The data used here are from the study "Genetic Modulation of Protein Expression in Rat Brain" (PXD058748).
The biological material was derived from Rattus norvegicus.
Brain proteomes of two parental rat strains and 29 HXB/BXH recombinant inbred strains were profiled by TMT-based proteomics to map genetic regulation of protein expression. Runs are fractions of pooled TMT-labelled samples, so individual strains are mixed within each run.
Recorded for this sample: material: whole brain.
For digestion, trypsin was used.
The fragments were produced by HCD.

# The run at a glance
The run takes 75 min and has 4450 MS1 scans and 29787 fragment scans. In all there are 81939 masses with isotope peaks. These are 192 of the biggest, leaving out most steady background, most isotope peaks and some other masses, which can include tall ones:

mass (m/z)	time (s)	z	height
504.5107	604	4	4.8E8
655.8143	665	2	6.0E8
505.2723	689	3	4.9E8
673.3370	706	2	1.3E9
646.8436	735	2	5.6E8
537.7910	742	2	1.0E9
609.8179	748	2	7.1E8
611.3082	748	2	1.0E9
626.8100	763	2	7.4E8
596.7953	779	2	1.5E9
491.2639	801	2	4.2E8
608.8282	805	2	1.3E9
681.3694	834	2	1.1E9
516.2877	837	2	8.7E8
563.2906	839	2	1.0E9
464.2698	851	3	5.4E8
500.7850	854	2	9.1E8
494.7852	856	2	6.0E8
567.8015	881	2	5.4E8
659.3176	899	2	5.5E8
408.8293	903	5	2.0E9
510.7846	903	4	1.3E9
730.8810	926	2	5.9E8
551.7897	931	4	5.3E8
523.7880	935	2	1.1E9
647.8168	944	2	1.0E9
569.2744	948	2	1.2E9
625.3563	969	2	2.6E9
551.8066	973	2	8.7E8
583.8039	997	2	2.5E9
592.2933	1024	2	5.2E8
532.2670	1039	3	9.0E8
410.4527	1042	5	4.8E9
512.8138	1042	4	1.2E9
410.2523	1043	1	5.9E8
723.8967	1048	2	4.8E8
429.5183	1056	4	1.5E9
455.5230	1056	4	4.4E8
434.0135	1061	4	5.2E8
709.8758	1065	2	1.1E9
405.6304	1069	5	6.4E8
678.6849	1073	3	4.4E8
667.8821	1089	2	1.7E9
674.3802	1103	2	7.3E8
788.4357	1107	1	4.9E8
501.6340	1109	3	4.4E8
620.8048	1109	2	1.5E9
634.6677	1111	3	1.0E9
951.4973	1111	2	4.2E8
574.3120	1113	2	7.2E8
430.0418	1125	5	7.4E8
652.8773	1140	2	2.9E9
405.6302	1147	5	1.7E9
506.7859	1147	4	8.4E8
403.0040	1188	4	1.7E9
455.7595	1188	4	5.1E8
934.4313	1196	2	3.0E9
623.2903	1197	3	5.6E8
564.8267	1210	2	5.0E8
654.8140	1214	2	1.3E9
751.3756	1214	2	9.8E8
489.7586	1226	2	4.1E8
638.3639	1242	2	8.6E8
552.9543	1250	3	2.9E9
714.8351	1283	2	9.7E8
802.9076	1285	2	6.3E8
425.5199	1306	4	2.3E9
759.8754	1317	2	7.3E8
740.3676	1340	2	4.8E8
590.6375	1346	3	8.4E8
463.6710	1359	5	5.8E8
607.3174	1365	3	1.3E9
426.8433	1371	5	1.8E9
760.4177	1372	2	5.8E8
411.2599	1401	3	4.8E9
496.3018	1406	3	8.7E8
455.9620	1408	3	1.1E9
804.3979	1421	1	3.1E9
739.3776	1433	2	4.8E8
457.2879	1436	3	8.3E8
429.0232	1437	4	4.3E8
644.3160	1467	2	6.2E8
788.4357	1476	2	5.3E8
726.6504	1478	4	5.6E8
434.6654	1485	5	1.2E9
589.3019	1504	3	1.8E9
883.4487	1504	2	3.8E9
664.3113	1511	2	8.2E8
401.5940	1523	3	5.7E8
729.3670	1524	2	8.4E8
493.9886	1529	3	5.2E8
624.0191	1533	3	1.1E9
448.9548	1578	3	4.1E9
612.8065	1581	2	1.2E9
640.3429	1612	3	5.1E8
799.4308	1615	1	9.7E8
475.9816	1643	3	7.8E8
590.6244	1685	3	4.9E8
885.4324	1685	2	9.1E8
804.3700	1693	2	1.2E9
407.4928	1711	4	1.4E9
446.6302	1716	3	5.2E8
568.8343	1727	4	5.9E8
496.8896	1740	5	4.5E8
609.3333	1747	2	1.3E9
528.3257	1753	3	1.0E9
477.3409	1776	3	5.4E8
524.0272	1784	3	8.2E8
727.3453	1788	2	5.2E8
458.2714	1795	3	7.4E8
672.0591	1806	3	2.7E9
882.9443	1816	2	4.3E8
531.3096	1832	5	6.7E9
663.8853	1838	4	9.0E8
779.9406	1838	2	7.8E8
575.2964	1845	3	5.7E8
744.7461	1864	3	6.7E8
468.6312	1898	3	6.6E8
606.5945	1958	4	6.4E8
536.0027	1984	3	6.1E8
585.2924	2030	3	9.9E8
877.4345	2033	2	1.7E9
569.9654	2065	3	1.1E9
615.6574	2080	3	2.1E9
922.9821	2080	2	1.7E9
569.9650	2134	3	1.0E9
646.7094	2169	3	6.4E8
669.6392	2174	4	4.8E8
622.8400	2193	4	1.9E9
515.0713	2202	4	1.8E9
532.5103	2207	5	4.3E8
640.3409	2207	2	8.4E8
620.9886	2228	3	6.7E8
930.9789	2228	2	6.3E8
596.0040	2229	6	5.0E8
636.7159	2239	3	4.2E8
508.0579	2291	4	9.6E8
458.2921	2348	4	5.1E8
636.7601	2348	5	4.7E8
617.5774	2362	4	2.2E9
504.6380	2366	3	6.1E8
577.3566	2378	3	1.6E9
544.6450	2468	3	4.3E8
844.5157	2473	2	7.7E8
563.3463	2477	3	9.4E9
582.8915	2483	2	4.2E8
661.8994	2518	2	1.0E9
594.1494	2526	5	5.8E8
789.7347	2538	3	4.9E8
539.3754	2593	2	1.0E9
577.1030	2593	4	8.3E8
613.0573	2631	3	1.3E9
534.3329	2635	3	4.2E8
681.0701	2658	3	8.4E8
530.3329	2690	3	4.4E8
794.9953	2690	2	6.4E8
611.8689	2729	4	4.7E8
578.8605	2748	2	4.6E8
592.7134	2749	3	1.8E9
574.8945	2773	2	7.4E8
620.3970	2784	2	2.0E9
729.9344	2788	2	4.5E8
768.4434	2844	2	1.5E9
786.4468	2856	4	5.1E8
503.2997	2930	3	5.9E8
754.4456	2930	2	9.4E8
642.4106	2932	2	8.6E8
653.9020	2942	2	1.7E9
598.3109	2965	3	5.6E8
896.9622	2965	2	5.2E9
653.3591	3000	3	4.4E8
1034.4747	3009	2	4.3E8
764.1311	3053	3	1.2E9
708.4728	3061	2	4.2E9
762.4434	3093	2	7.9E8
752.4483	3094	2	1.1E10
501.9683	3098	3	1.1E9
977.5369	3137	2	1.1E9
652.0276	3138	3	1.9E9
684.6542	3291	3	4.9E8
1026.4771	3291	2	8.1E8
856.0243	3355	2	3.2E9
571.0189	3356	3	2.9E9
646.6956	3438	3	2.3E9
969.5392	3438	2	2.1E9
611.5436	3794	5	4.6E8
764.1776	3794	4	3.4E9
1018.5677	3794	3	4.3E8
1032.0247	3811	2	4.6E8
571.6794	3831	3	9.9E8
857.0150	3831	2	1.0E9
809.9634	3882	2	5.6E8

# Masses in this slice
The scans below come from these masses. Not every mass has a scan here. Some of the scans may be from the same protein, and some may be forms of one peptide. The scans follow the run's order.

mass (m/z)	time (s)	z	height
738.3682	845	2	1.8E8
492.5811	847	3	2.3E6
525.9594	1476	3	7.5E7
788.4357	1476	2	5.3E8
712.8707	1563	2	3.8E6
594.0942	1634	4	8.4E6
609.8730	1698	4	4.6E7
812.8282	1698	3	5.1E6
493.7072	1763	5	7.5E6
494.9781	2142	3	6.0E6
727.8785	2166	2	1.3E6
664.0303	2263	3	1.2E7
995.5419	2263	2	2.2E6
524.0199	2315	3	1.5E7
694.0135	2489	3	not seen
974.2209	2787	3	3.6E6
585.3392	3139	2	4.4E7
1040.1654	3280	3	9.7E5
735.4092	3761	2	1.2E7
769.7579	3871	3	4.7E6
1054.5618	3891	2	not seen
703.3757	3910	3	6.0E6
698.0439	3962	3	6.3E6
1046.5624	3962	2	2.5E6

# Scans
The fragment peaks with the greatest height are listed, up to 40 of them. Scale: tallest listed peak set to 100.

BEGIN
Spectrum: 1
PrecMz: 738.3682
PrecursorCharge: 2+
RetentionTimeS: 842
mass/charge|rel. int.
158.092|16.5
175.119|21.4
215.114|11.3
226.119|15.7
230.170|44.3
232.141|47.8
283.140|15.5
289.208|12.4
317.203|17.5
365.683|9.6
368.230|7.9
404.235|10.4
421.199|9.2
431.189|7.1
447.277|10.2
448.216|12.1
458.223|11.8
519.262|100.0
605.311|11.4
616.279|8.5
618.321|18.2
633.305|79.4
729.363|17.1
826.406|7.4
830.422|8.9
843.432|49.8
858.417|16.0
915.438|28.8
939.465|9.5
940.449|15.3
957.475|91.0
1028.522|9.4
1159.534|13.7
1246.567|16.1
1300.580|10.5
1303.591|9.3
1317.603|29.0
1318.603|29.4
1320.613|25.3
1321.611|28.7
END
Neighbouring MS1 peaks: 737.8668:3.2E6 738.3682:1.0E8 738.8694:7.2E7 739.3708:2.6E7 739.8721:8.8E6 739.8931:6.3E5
Proposed peptide: [+229.1629]-SSDNPQGLSEGR (very high, 99%)
From: Microtubule-associated protein (Map2, A0A8I6GHK9)
Fragment assignments:
| m/z | ion |
|---|---|
| 158.09 | y1-NH3 |
| 175.12 | y1 |
| 215.11 | y2-NH3 |
| 226.12 | internal-PQ |
| 230.17 | intact tag |
| 232.14 | y2 |
| 283.14 | internal-PQG |
| 289.21 | a1 |
| 317.20 | b1 |
| 404.24 | b2 |
| 431.19 | y4-NH3 |
| 448.22 | y4 |
| 519.26 | b3 |
| 605.31 | a4 |
| 616.28 | b4-NH3 |
| 618.32 | y6 |
| 633.31 | b4 |
| 729.36 | parent-H2O++ |
| 826.41 | y8-NH3 |
| 830.42 | a6 |
| 843.43 | y8 |
| 858.42 | b6 |
| 915.44 | b7 |
| 939.47 | y9-H2O |
| 940.45 | y9-NH3 |
| 957.48 | y9 |
| 1028.52 | b8 |
| 1159.53 | y11 |

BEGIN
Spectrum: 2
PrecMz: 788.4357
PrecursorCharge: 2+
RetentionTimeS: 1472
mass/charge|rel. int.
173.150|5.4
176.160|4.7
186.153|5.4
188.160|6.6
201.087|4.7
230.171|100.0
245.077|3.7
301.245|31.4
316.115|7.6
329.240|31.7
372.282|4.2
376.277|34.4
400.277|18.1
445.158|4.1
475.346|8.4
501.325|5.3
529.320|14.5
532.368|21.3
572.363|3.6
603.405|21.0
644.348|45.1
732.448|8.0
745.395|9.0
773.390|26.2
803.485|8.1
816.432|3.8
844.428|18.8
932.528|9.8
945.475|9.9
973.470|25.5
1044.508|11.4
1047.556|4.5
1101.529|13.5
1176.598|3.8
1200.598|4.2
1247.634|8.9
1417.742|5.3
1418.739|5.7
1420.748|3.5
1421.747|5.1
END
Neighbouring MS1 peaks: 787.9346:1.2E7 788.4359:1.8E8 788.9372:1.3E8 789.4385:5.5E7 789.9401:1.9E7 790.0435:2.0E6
Proposed peptide: [+229.1629]-VAEDEAEAGVK[+229.1629] (very high, 99%)
From: Amino acid transporter heavy chain SLC3A2 (Slc3a2, Q794F9)
Fragment assignments:
| m/z | ion |
|---|---|
| 201.09 | internal-AE |
| 230.17 | intact tag |
| 245.08 | internal-ED |
| 301.25 | a1 |
| 316.12 | internal-AED |
| 329.24 | b1 |
| 372.28 | a2 |
| 376.28 | y1 |
| 400.28 | b2 |
| 445.16 | internal-AEDE |
| 475.35 | y2 |
| 501.33 | a3 |
| 529.32 | b3 |
| 532.37 | y3 |
| 603.41 | y4 |
| 644.35 | b4 |
| 732.45 | y5 |
| 745.40 | a5 |
| 773.39 | b5 |
| 803.49 | y6 |
| 816.43 | a6 |
| 844.43 | b6 |
| 932.53 | y7 |
| 945.48 | a7 |
| 973.47 | b7 |
| 1044.51 | b8 |
| 1047.56 | y8 |
| 1101.53 | b9 |
| 1176.60 | y9 |
| 1200.60 | b10 |
| 1247.63 | y10 |

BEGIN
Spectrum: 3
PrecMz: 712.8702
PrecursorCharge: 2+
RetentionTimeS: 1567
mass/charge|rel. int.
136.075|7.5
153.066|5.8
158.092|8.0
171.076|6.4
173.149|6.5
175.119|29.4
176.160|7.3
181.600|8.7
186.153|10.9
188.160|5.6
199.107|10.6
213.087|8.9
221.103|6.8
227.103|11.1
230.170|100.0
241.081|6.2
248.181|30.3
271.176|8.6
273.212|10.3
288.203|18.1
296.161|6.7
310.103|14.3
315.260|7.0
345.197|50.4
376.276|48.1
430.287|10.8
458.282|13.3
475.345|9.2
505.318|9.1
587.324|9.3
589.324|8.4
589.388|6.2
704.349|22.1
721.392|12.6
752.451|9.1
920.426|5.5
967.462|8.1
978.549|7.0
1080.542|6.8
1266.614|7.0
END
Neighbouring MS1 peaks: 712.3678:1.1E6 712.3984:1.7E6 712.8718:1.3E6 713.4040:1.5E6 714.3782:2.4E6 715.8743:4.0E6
Proposed peptide: [+229.1629]-DIMDSEEK[+229.1629] (very high, 99%)
From: Similar to 9230105E10Rik protein (Trim5, F7FKX1)
Fragment assignments:
| m/z | ion |
|---|---|
| 230.17 | intact tag |
| 345.20 | b1 |
| 376.28 | y1 |
| 430.29 | a2 |
| 458.28 | b2 |
| 505.32 | y2 |
| 589.32 | b3 |
| 704.35 | b4 |
| 721.39 | y4 |
| 920.43 | b6 |
| 967.46 | y6 |
| 1080.54 | y7 |

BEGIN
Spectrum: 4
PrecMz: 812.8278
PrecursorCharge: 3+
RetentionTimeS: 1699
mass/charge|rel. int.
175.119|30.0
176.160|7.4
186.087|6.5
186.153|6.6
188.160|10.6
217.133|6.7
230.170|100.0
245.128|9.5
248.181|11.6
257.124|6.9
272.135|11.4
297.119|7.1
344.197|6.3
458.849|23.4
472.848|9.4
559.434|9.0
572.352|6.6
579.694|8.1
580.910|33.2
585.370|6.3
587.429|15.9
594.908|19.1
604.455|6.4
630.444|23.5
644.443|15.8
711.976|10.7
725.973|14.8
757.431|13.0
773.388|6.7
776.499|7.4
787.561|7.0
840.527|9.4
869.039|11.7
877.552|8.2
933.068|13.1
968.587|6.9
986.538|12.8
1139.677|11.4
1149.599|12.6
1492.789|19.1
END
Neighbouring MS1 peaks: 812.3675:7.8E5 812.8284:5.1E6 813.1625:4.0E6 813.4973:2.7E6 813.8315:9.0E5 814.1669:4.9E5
Proposed peptide: [+229.1629]-K[+229.1629]K[+229.1629]PFVYTQGQAVLNR (very high, 99%)
From: Aminopeptidase B (Rnpep, O09175)
Fragment assignments:
| m/z | ion |
|---|---|
| 175.12 | y1 |
| 186.09 | internal-QG |
| 217.13 | internal-PF-CO |
| 230.17 | intact tag |
| 245.13 | internal-PF |
| 257.12 | internal-GQA |
| 272.14 | y2-NH3 |
| 344.20 | internal-PFV |
| 472.85 | b2++ |
| 559.43 | a1 |
| 572.35 | y5 |
| 587.43 | b1 |
| 594.91 | b4++ |
| 644.44 | b5++ |
| 725.97 | b6++ |
| 757.43 | y7 |
| 776.50 | b7++ |
| 840.53 | b8++ |
| 869.04 | b9++ |
| 933.07 | b10++ |
| 968.59 | b11++ |
| 986.54 | y9 |
| 1149.60 | y10 |
| 1492.79 | y13 |

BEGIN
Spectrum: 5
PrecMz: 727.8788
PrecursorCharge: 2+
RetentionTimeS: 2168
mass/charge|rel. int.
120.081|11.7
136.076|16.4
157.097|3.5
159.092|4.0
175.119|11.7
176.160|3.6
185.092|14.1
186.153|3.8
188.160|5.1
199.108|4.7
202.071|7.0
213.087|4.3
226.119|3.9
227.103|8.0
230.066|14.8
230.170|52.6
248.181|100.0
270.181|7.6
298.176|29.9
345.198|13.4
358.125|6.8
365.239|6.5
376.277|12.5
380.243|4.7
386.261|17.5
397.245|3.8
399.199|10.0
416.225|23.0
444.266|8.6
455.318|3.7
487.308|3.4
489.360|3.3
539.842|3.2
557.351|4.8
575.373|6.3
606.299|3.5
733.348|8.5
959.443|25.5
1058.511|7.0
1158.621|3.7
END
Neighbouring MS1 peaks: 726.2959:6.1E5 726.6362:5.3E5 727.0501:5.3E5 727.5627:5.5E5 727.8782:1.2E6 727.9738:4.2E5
Proposed peptide: [+42.0106]-AALVVPETSEPGSR (very high, 99%)
From: 2-(3-amino-3-carboxypropyl)histidine synthase subunit 1 (Dph1, B2RYK2)
Fragment assignments:
| m/z | ion |
|---|---|
| 157.10 | a2 |
| 175.12 | y1 |
| 185.09 | b2 |
| 270.18 | a3 |
| 298.18 | b3 |
| 397.25 | b4 |
| 399.20 | y4-NH3 |
| 416.23 | y4 |
| 733.35 | y7 |
| 959.44 | y9 |
| 1058.51 | y10 |

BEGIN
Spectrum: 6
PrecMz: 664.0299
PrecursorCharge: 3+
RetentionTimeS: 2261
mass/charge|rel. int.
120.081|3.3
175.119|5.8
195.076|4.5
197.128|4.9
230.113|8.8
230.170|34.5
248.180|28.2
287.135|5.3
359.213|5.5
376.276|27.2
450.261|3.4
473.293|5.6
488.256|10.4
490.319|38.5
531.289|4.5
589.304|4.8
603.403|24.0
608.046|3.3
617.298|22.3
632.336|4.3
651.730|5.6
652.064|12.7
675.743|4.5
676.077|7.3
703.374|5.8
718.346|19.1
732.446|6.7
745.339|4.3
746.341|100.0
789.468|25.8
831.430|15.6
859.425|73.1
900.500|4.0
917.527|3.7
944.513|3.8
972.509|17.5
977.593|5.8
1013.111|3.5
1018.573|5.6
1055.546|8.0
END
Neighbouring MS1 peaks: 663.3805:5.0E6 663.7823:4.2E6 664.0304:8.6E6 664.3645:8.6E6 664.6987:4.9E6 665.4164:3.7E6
Proposed peptide: [+229.1629]-EEEELITQGELNK[+229.1629] (very high, 99%)
From: Acyl-CoA thioesterase 9 (Acot9, F7ETS0)
Fragment assignments:
| m/z | ion |
|---|---|
| 230.11 | internal-TQ |
| 230.17 | intact tag |
| 287.14 | internal-TQG |
| 359.21 | b1 |
| 376.28 | y1 |
| 450.26 | y6-H2O++ |
| 473.29 | y2-NH3 |
| 488.26 | b2 |
| 490.32 | y2 |
| 589.30 | a3 |
| 603.40 | y3 |
| 617.30 | b3 |
| 718.35 | a4 |
| 732.45 | y4 |
| 746.34 | b4 |
| 789.47 | y5 |
| 831.43 | a5 |
| 859.43 | b5 |
| 900.50 | y6-NH3 |
| 917.53 | y6 |
| 944.51 | a6 |
| 972.51 | b6 |
| 1018.57 | y7 |
| 1055.55 | b7-H2O |

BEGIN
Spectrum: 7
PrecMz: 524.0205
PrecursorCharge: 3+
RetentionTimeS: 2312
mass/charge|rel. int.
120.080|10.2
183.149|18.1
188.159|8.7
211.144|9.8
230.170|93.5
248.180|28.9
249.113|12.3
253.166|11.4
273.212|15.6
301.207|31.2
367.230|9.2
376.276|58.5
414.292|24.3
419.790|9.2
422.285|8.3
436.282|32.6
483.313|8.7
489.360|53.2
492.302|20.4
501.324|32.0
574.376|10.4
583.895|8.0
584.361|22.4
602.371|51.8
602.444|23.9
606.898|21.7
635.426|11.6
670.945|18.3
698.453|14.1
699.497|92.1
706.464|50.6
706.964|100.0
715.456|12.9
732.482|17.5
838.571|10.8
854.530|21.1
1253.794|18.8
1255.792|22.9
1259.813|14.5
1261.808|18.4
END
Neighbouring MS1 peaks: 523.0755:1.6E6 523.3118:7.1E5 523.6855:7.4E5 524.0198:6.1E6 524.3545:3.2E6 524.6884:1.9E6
Proposed peptide: [+229.1629]-ALSTLRPLLK[+229.1629] (very high, 99%)
From: Pyridine nucleotide-disulfide oxidoreductase domain-containing protein 2 (Pyroxd2, Q68FT3)
Fragment assignments:
| m/z | ion |
|---|---|
| 183.15 | internal-PL-CO |
| 211.14 | internal-PL |
| 230.17 | intact tag |
| 273.21 | a1 |
| 301.21 | b1 |
| 376.28 | y1 |
| 414.29 | b2 |
| 419.79 | y5-NH3++ |
| 436.28 | b6++ |
| 483.31 | b3-H2O |
| 489.36 | y2 |
| 501.32 | b3 |
| 574.38 | a4 |
| 584.36 | b4-H2O |
| 602.37 | b4 |
| 602.44 | y3 |
| 635.43 | y9++ |
| 699.50 | y4 |
| 715.46 | b5 |
| 838.57 | y5-NH3 |
| 854.53 | b6-NH3 |

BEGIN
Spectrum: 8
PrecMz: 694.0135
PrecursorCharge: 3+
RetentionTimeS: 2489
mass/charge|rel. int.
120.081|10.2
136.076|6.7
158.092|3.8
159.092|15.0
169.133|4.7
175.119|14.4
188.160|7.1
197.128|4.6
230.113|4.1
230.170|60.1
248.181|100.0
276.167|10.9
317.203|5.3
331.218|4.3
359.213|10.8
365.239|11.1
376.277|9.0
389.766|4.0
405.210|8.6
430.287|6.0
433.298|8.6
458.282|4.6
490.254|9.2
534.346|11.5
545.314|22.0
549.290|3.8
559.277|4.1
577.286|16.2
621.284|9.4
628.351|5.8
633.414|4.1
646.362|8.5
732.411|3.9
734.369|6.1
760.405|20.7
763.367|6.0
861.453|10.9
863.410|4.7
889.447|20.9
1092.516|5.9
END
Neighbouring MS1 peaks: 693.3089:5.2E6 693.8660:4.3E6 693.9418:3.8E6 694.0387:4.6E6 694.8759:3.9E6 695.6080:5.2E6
Proposed peptide: [+229.1629]-SLDTNEVTQEITDETR (very high, 99%)
From: Mitogen-activated protein kinase kinase kinase kinase (Map4k2, A6HZG5)
Fragment assignments:
| m/z | ion |
|---|---|
| 158.09 | y1-NH3 |
| 175.12 | y1 |
| 230.17 | intact tag |
| 276.17 | y2 |
| 317.20 | b1 |
| 405.21 | y3 |
| 430.29 | b2 |
| 545.31 | b3 |
| 621.28 | y5 |
| 628.35 | b4-H2O |
| 646.36 | b4 |
| 732.41 | a5 |
| 734.37 | y6 |
| 760.41 | b5 |
| 861.45 | a6 |
| 863.41 | y7 |
| 889.45 | b6 |
| 1092.52 | y9 |

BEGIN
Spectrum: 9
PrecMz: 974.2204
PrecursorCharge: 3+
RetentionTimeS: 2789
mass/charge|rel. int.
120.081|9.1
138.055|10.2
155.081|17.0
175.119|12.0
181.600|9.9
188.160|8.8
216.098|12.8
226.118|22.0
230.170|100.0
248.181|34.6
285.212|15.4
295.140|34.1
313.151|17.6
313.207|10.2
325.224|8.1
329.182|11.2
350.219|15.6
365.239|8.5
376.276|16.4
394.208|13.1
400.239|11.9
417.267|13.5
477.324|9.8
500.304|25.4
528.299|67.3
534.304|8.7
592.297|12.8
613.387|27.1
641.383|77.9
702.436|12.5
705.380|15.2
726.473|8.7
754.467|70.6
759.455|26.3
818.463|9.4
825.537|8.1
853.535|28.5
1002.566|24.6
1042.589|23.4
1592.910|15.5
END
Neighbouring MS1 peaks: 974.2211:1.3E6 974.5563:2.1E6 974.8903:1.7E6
Proposed peptide: [+229.1629]-M[+15.9949]SQLLVPGASVPSPLRPWGPQTK[+229.1629] (high, 90%)
From: Synapsin-3 (Syn3, O70441)
Fragment assignments:
| m/z | ion |
|---|---|
| 230.17 | intact tag |
| 376.28 | y1 |
| 400.24 | b2-CH4SO |
| 477.32 | y2 |
| 528.30 | b3-CH4SO |
| 592.30 | b3 |
| 641.38 | b4-CH4SO |
| 702.44 | y4 |
| 705.38 | b4 |
| 754.47 | b5-CH4SO |
| 759.46 | y5 |
| 818.46 | b5 |
| 853.54 | b6-CH4SO |
| 1002.57 | y17++ |
| 1042.59 | y7 |
| 1592.91 | y12 |

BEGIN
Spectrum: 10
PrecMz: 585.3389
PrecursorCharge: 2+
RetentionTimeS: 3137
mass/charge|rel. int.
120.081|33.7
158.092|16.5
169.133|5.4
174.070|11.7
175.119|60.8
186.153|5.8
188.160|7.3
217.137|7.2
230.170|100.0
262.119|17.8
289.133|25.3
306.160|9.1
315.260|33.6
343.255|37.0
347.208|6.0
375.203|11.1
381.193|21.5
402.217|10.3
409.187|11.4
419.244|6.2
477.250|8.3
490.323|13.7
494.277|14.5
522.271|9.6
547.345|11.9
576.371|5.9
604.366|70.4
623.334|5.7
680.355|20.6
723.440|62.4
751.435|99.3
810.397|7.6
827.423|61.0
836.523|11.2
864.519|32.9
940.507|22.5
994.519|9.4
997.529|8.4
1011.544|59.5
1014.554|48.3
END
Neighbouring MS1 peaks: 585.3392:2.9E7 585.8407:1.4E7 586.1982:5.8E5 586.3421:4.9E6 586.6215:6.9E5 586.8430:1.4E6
Proposed peptide: [+229.1629]-IFGGFLMR (very high, 99%)
From: Acyl-CoA thioesterase 9 (Acot9, F7ETS0)
Fragment assignments:
| m/z | ion |
|---|---|
| 120.08 | imm F |
| 158.09 | y1-NH3 |
| 175.12 | y1 |
| 230.17 | intact tag |
| 262.12 | internal-FGG |
| 289.13 | y2-NH3 |
| 306.16 | y2 |
| 315.26 | a1 |
| 343.26 | b1 |
| 375.20 | internal-GGFL |
| 402.22 | y3-NH3 |
| 409.19 | internal-FGGF |
| 419.24 | y3 |
| 490.32 | b2 |
| 547.35 | b3 |
| 576.37 | a4 |
| 604.37 | b4 |
| 623.33 | y5 |
| 680.36 | y6 |
| 723.44 | a5 |
| 751.44 | b5 |
| 810.40 | y7-NH3 |
| 827.42 | y7 |
| 836.52 | a6 |
| 864.52 | b6 |

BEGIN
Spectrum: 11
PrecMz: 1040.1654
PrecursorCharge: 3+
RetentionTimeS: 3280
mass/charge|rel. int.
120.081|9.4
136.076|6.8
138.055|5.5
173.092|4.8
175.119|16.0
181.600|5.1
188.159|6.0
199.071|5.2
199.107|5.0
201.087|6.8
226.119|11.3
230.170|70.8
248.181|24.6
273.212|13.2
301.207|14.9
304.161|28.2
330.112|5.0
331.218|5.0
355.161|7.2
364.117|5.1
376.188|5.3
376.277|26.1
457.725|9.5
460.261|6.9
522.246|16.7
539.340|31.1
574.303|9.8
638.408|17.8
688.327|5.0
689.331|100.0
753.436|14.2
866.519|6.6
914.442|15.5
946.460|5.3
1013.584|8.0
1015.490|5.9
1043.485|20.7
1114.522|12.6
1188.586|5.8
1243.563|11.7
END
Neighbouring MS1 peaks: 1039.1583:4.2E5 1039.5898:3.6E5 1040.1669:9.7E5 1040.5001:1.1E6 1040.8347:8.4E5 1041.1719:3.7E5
Proposed peptide: [+229.1629]-TENDPQEAESEM[+15.9949]ALDAEFLDVYK[+229.1629] (very high, 99%)
From: Rab-like protein 6 (Rabl6, A6JT87)
Fragment assignments:
| m/z | ion |
|---|---|
| 120.08 | imm F |
| 136.08 | imm Y |
| 173.09 | internal-EA-CO |
| 201.09 | internal-EA |
| 226.12 | internal-PQ |
| 230.17 | intact tag |
| 331.22 | b1 |
| 355.16 | internal-PQE |
| 364.12 | internal-SEM[+15.9949] |
| 376.19 | internal-FLD |
| 376.28 | y1 |
| 460.26 | b2 |
| 539.34 | y2 |
| 574.30 | b3 |
| 638.41 | y3 |
| 689.33 | b4 |
| 753.44 | y4 |
| 866.52 | y5 |
| 914.44 | b6 |
| 1013.58 | y6 |
| 1015.49 | a7 |
| 1043.49 | b7 |
| 1114.52 | b8 |
| 1243.56 | b9 |

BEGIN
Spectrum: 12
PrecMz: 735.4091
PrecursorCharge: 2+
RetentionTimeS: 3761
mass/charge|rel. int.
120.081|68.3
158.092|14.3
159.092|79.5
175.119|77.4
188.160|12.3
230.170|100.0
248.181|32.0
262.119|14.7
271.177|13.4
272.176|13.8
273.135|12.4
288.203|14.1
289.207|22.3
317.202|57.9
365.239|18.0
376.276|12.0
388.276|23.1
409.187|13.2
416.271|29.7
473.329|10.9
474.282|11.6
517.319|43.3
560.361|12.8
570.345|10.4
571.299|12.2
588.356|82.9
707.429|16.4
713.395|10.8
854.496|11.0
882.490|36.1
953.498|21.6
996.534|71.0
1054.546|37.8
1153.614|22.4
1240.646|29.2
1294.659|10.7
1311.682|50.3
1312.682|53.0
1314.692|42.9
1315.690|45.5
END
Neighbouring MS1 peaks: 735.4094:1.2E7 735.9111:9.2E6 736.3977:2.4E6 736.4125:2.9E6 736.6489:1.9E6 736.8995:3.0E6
Proposed peptide: [+229.1629]-SVTAFFNWLR (very high, 99%)
From: Eukaryotic translation initiation factor 4 gamma 1 (Eif4g1, D3ZU13)
Fragment assignments:
| m/z | ion |
|---|---|
| 120.08 | imm F |
| 158.09 | y1-NH3 |
| 159.09 | imm W |
| 175.12 | y1 |
| 230.17 | intact tag |
| 262.12 | internal-FN |
| 271.18 | y2-NH3 |
| 288.20 | y2 |
| 289.21 | a1 |
| 317.20 | b1 |
| 388.28 | a2 |
| 409.19 | internal-FFN |
| 416.27 | b2 |
| 474.28 | y3 |
| 517.32 | b3 |
| 560.36 | a4 |
| 570.35 | b4-H2O |
| 571.30 | y4-NH3 |
| 588.36 | b4 |
| 854.50 | a6 |
| 882.49 | b6 |
| 953.50 | y7 |
| 996.53 | b7 |
| 1054.55 | y8 |
| 1153.61 | y9 |

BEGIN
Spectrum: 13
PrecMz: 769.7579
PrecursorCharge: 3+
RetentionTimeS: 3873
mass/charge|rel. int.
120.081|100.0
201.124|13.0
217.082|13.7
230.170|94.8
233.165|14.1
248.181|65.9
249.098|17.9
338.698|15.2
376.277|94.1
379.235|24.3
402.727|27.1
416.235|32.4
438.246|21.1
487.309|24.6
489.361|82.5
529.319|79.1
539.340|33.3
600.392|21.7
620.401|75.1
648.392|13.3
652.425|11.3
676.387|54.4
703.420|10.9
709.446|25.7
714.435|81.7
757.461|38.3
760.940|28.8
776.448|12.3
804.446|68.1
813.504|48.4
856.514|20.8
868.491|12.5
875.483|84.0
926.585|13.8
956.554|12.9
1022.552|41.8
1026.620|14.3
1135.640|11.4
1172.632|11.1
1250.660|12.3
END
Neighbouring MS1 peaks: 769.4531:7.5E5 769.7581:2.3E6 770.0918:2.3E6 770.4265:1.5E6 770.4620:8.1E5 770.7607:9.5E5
Proposed peptide: [+229.1629]-GELFQAFIDTAQHMLK[+229.1629] (very high, 99%)
From: Gamma-tubulin complex component (Tubgcp4, A6HPM6)
Fragment assignments:
| m/z | ion |
|---|---|
| 120.08 | imm F |
| 217.08 | internal-DT |
| 230.17 | intact tag |
| 376.28 | y1 |
| 379.24 | y4++ |
| 416.24 | b2 |
| 489.36 | y2 |
| 529.32 | b3 |
| 620.40 | y3 |
| 648.39 | a4 |
| 676.39 | b4 |
| 757.46 | y4 |
| 776.45 | a5 |
| 804.45 | b5 |
| 868.49 | y5-NH3 |
| 875.48 | b6 |
| 956.55 | y6 |
| 1022.55 | b7 |
| 1135.64 | b8 |
| 1172.63 | y8 |
| 1250.66 | b9 |

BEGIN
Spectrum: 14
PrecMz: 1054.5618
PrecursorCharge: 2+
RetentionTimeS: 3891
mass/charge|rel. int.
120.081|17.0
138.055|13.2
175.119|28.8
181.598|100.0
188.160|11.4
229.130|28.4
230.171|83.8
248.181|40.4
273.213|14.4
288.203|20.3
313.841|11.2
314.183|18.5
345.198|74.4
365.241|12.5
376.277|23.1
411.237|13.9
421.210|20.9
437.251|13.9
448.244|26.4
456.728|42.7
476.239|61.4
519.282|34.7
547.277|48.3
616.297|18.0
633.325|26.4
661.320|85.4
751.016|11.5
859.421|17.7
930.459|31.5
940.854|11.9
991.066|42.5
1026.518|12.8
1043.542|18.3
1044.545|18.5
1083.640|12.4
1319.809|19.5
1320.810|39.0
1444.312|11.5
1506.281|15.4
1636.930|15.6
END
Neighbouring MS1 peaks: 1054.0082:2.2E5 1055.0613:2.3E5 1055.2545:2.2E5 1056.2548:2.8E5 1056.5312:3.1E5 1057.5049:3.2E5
Proposed peptide: [+229.1629]-DMANPTALLLSAVM[+15.9949]M[+15.9949]LR (very high, 99%)
From: Isocitrate dehydrogenase [NAD] subunit, mitochondrial (Idh3a, A6J4M0)
Fragment assignments:
| m/z | ion |
|---|---|
| 175.12 | y1 |
| 230.17 | intact tag |
| 288.20 | y2 |
| 345.20 | b1 |
| 448.24 | a2 |
| 476.24 | b2 |
| 519.28 | a3 |
| 547.28 | b3 |
| 633.33 | a4 |
| 661.32 | b4 |
| 859.42 | b6 |
| 930.46 | b7 |
| 1026.52 | b8-NH3 |
| 1043.54 | b8 |
| 1044.55 | b8 M+1 |

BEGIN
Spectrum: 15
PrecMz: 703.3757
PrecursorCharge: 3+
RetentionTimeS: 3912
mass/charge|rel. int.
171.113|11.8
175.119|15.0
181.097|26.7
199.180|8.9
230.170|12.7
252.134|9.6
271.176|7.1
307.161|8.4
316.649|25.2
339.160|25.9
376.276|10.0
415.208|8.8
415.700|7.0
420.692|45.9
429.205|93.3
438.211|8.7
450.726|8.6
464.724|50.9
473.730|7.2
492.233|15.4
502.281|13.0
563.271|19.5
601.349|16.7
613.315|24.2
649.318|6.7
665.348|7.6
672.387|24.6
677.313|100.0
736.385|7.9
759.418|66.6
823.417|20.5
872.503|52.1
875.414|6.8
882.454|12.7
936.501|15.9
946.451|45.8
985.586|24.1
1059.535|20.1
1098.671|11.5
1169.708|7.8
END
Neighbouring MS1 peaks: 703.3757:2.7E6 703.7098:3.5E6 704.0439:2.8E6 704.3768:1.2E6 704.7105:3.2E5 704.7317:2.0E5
Proposed peptide: [+229.1629]-DM[+15.9949]ANPTALLLSAVMM[+15.9949]LR (low, 55%); or [+229.1629]-DM[+15.9949]ANPTALLLSAVM[+15.9949]MLR (low, 45%)
The site of the modification is ambiguous.
From: Isocitrate dehydrogenase [NAD] subunit, mitochondrial (Idh3a, A6J4M0)
Fragment assignments (first sequence):
| m/z | ion |
|---|---|
| 175.12 | y1 |
| 230.17 | intact tag |
| 271.18 | y2-NH3 |
| 492.23 | b2 |
| 502.28 | y4-CH4SO |
| 563.27 | b3 |
| 601.35 | y5-CH4SO |
| 613.32 | b4-CH4SO |
| 649.32 | a4 |
| 665.35 | y5 |
| 672.39 | y6-CH4SO |
| 677.31 | b4 |
| 736.39 | y6 |
| 759.42 | y7-CH4SO |
| 823.42 | y7 |
| 872.50 | y8-CH4SO |
| 875.41 | b6 |
| 882.45 | b7-CH4SO |
| 936.50 | y8 |
| 946.45 | b7 |
| 985.59 | y9-CH4SO |
| 1059.54 | b8 |
| 1098.67 | y10-CH4SO |
| 1169.71 | y11-CH4SO |

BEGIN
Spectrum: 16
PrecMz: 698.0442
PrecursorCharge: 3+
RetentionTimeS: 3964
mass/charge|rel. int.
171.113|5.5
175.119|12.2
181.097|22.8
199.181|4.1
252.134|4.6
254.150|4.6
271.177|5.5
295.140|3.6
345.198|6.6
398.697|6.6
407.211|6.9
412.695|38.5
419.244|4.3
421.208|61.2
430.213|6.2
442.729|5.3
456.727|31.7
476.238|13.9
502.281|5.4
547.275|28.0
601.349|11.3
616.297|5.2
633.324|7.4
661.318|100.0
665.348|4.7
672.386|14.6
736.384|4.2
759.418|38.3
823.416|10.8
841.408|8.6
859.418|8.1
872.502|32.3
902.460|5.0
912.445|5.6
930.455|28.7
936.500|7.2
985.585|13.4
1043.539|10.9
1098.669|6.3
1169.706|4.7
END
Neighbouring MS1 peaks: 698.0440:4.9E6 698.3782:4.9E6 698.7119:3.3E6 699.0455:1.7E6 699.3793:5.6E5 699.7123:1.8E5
Relative to scan 14, this peptide measures about 16.00 Da lighter. Shared peaks include scan 14's b1, b2, b3, b4, b6, b7, b8 and y1.
Proposed peptide: [+229.1629]-DMANPTALLLSAVM[+15.9949]MLR (high, 90%); or [+229.1629]-DMANPTALLLSAVMM[+15.9949]LR (very low, 10%)
The site of the modification is ambiguous.
From: Isocitrate dehydrogenase [NAD] subunit, mitochondrial (Idh3a, A6J4M0)
Fragment assignments (first sequence):
| m/z | ion |
|---|---|
| 171.11 | internal-AV |
| 175.12 | y1 |
| 271.18 | y2-NH3 |
| 345.20 | b1 |
| 419.24 | y3 |
| 476.24 | b2 |
| 502.28 | y4-CH4SO |
| 547.28 | b3 |
| 601.35 | y5-CH4SO |
| 633.32 | a4 |
| 661.32 | b4 |
| 665.35 | y5 |
| 672.39 | y6-CH4SO |
| 736.38 | y6 |
| 759.42 | y7-CH4SO |
| 823.42 | y7 |
| 841.41 | b6-H2O |
| 859.42 | b6 |
| 872.50 | y8-CH4SO |
| 902.46 | a7 |
| 912.45 | b7-H2O |
| 930.46 | b7 |
| 936.50 | y8 |
| 985.59 | y9-CH4SO |
| 1043.54 | b8 |
| 1098.67 | y10-CH4SO |
| 1169.71 | y11-CH4SO |

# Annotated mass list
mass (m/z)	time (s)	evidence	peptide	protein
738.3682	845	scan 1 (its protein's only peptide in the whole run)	[+229.1629]-SSDNPQGLSEGR	Map2 (rests on one peptide)
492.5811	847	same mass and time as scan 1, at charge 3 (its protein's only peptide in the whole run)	[+229.1629]-SSDNPQGLSEGR	Map2 (rests on one peptide)
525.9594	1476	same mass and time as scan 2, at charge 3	[+229.1629]-VAEDEAEAGVK[+229.1629]	Slc3a2
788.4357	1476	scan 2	[+229.1629]-VAEDEAEAGVK[+229.1629]	Slc3a2
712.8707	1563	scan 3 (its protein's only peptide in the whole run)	[+229.1629]-DIMDSEEK[+229.1629]	Trim5 (rests on one peptide)
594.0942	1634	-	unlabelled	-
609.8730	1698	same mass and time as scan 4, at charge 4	[+229.1629]-K[+229.1629]K[+229.1629]PFVYTQGQAVLNR	Rnpep
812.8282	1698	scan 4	[+229.1629]-K[+229.1629]K[+229.1629]PFVYTQGQAVLNR	Rnpep
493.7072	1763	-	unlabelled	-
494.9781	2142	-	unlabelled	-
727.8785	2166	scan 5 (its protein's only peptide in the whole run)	[+42.0106]-AALVVPETSEPGSR	Dph1 (rests on one peptide)
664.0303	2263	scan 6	[+229.1629]-EEEELITQGELNK[+229.1629]	Acot9
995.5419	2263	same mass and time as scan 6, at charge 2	[+229.1629]-EEEELITQGELNK[+229.1629]	Acot9
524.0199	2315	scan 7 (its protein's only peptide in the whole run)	[+229.1629]-ALSTLRPLLK[+229.1629]	Pyroxd2 (rests on one peptide)
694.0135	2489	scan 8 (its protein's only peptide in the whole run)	[+229.1629]-SLDTNEVTQEITDETR	Map4k2 (rests on one peptide)
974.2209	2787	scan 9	[+229.1629]-M[+15.9949]SQLLVPGASVPSPLRPWGPQTK[+229.1629]	Syn3
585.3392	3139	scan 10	[+229.1629]-IFGGFLMR	Acot9
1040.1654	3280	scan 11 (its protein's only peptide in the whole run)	[+229.1629]-TENDPQEAESEM[+15.9949]ALDAEFLDVYK[+229.1629]	Rabl6 (rests on one peptide)
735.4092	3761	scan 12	[+229.1629]-SVTAFFNWLR	Eif4g1
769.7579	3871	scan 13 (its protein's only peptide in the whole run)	[+229.1629]-GELFQAFIDTAQHMLK[+229.1629]	Tubgcp4 (rests on one peptide)
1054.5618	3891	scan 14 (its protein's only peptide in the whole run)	[+229.1629]-DMANPTALLLSAVM[+15.9949]M[+15.9949]LR	Idh3a (rests on one peptide)
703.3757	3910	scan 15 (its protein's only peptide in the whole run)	[+229.1629]-DM[+15.9949]ANPTALLLSAVMM[+15.9949]LR (site uncertain)	Idh3a (rests on one peptide)
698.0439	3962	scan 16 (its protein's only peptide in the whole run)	[+229.1629]-DMANPTALLLSAVM[+15.9949]MLR (site uncertain)	Idh3a (rests on one peptide)
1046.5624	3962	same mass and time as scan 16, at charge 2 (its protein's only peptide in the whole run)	[+229.1629]-DMANPTALLLSAVM[+15.9949]MLR (site uncertain)	Idh3a (rests on one peptide)

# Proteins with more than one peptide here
- Scans 6 and 10: 2 peptides of Acyl-CoA thioesterase 9 (Acot9, F7ETS0). These scans cover residues 231-243 and 316-323 of its 445 residues.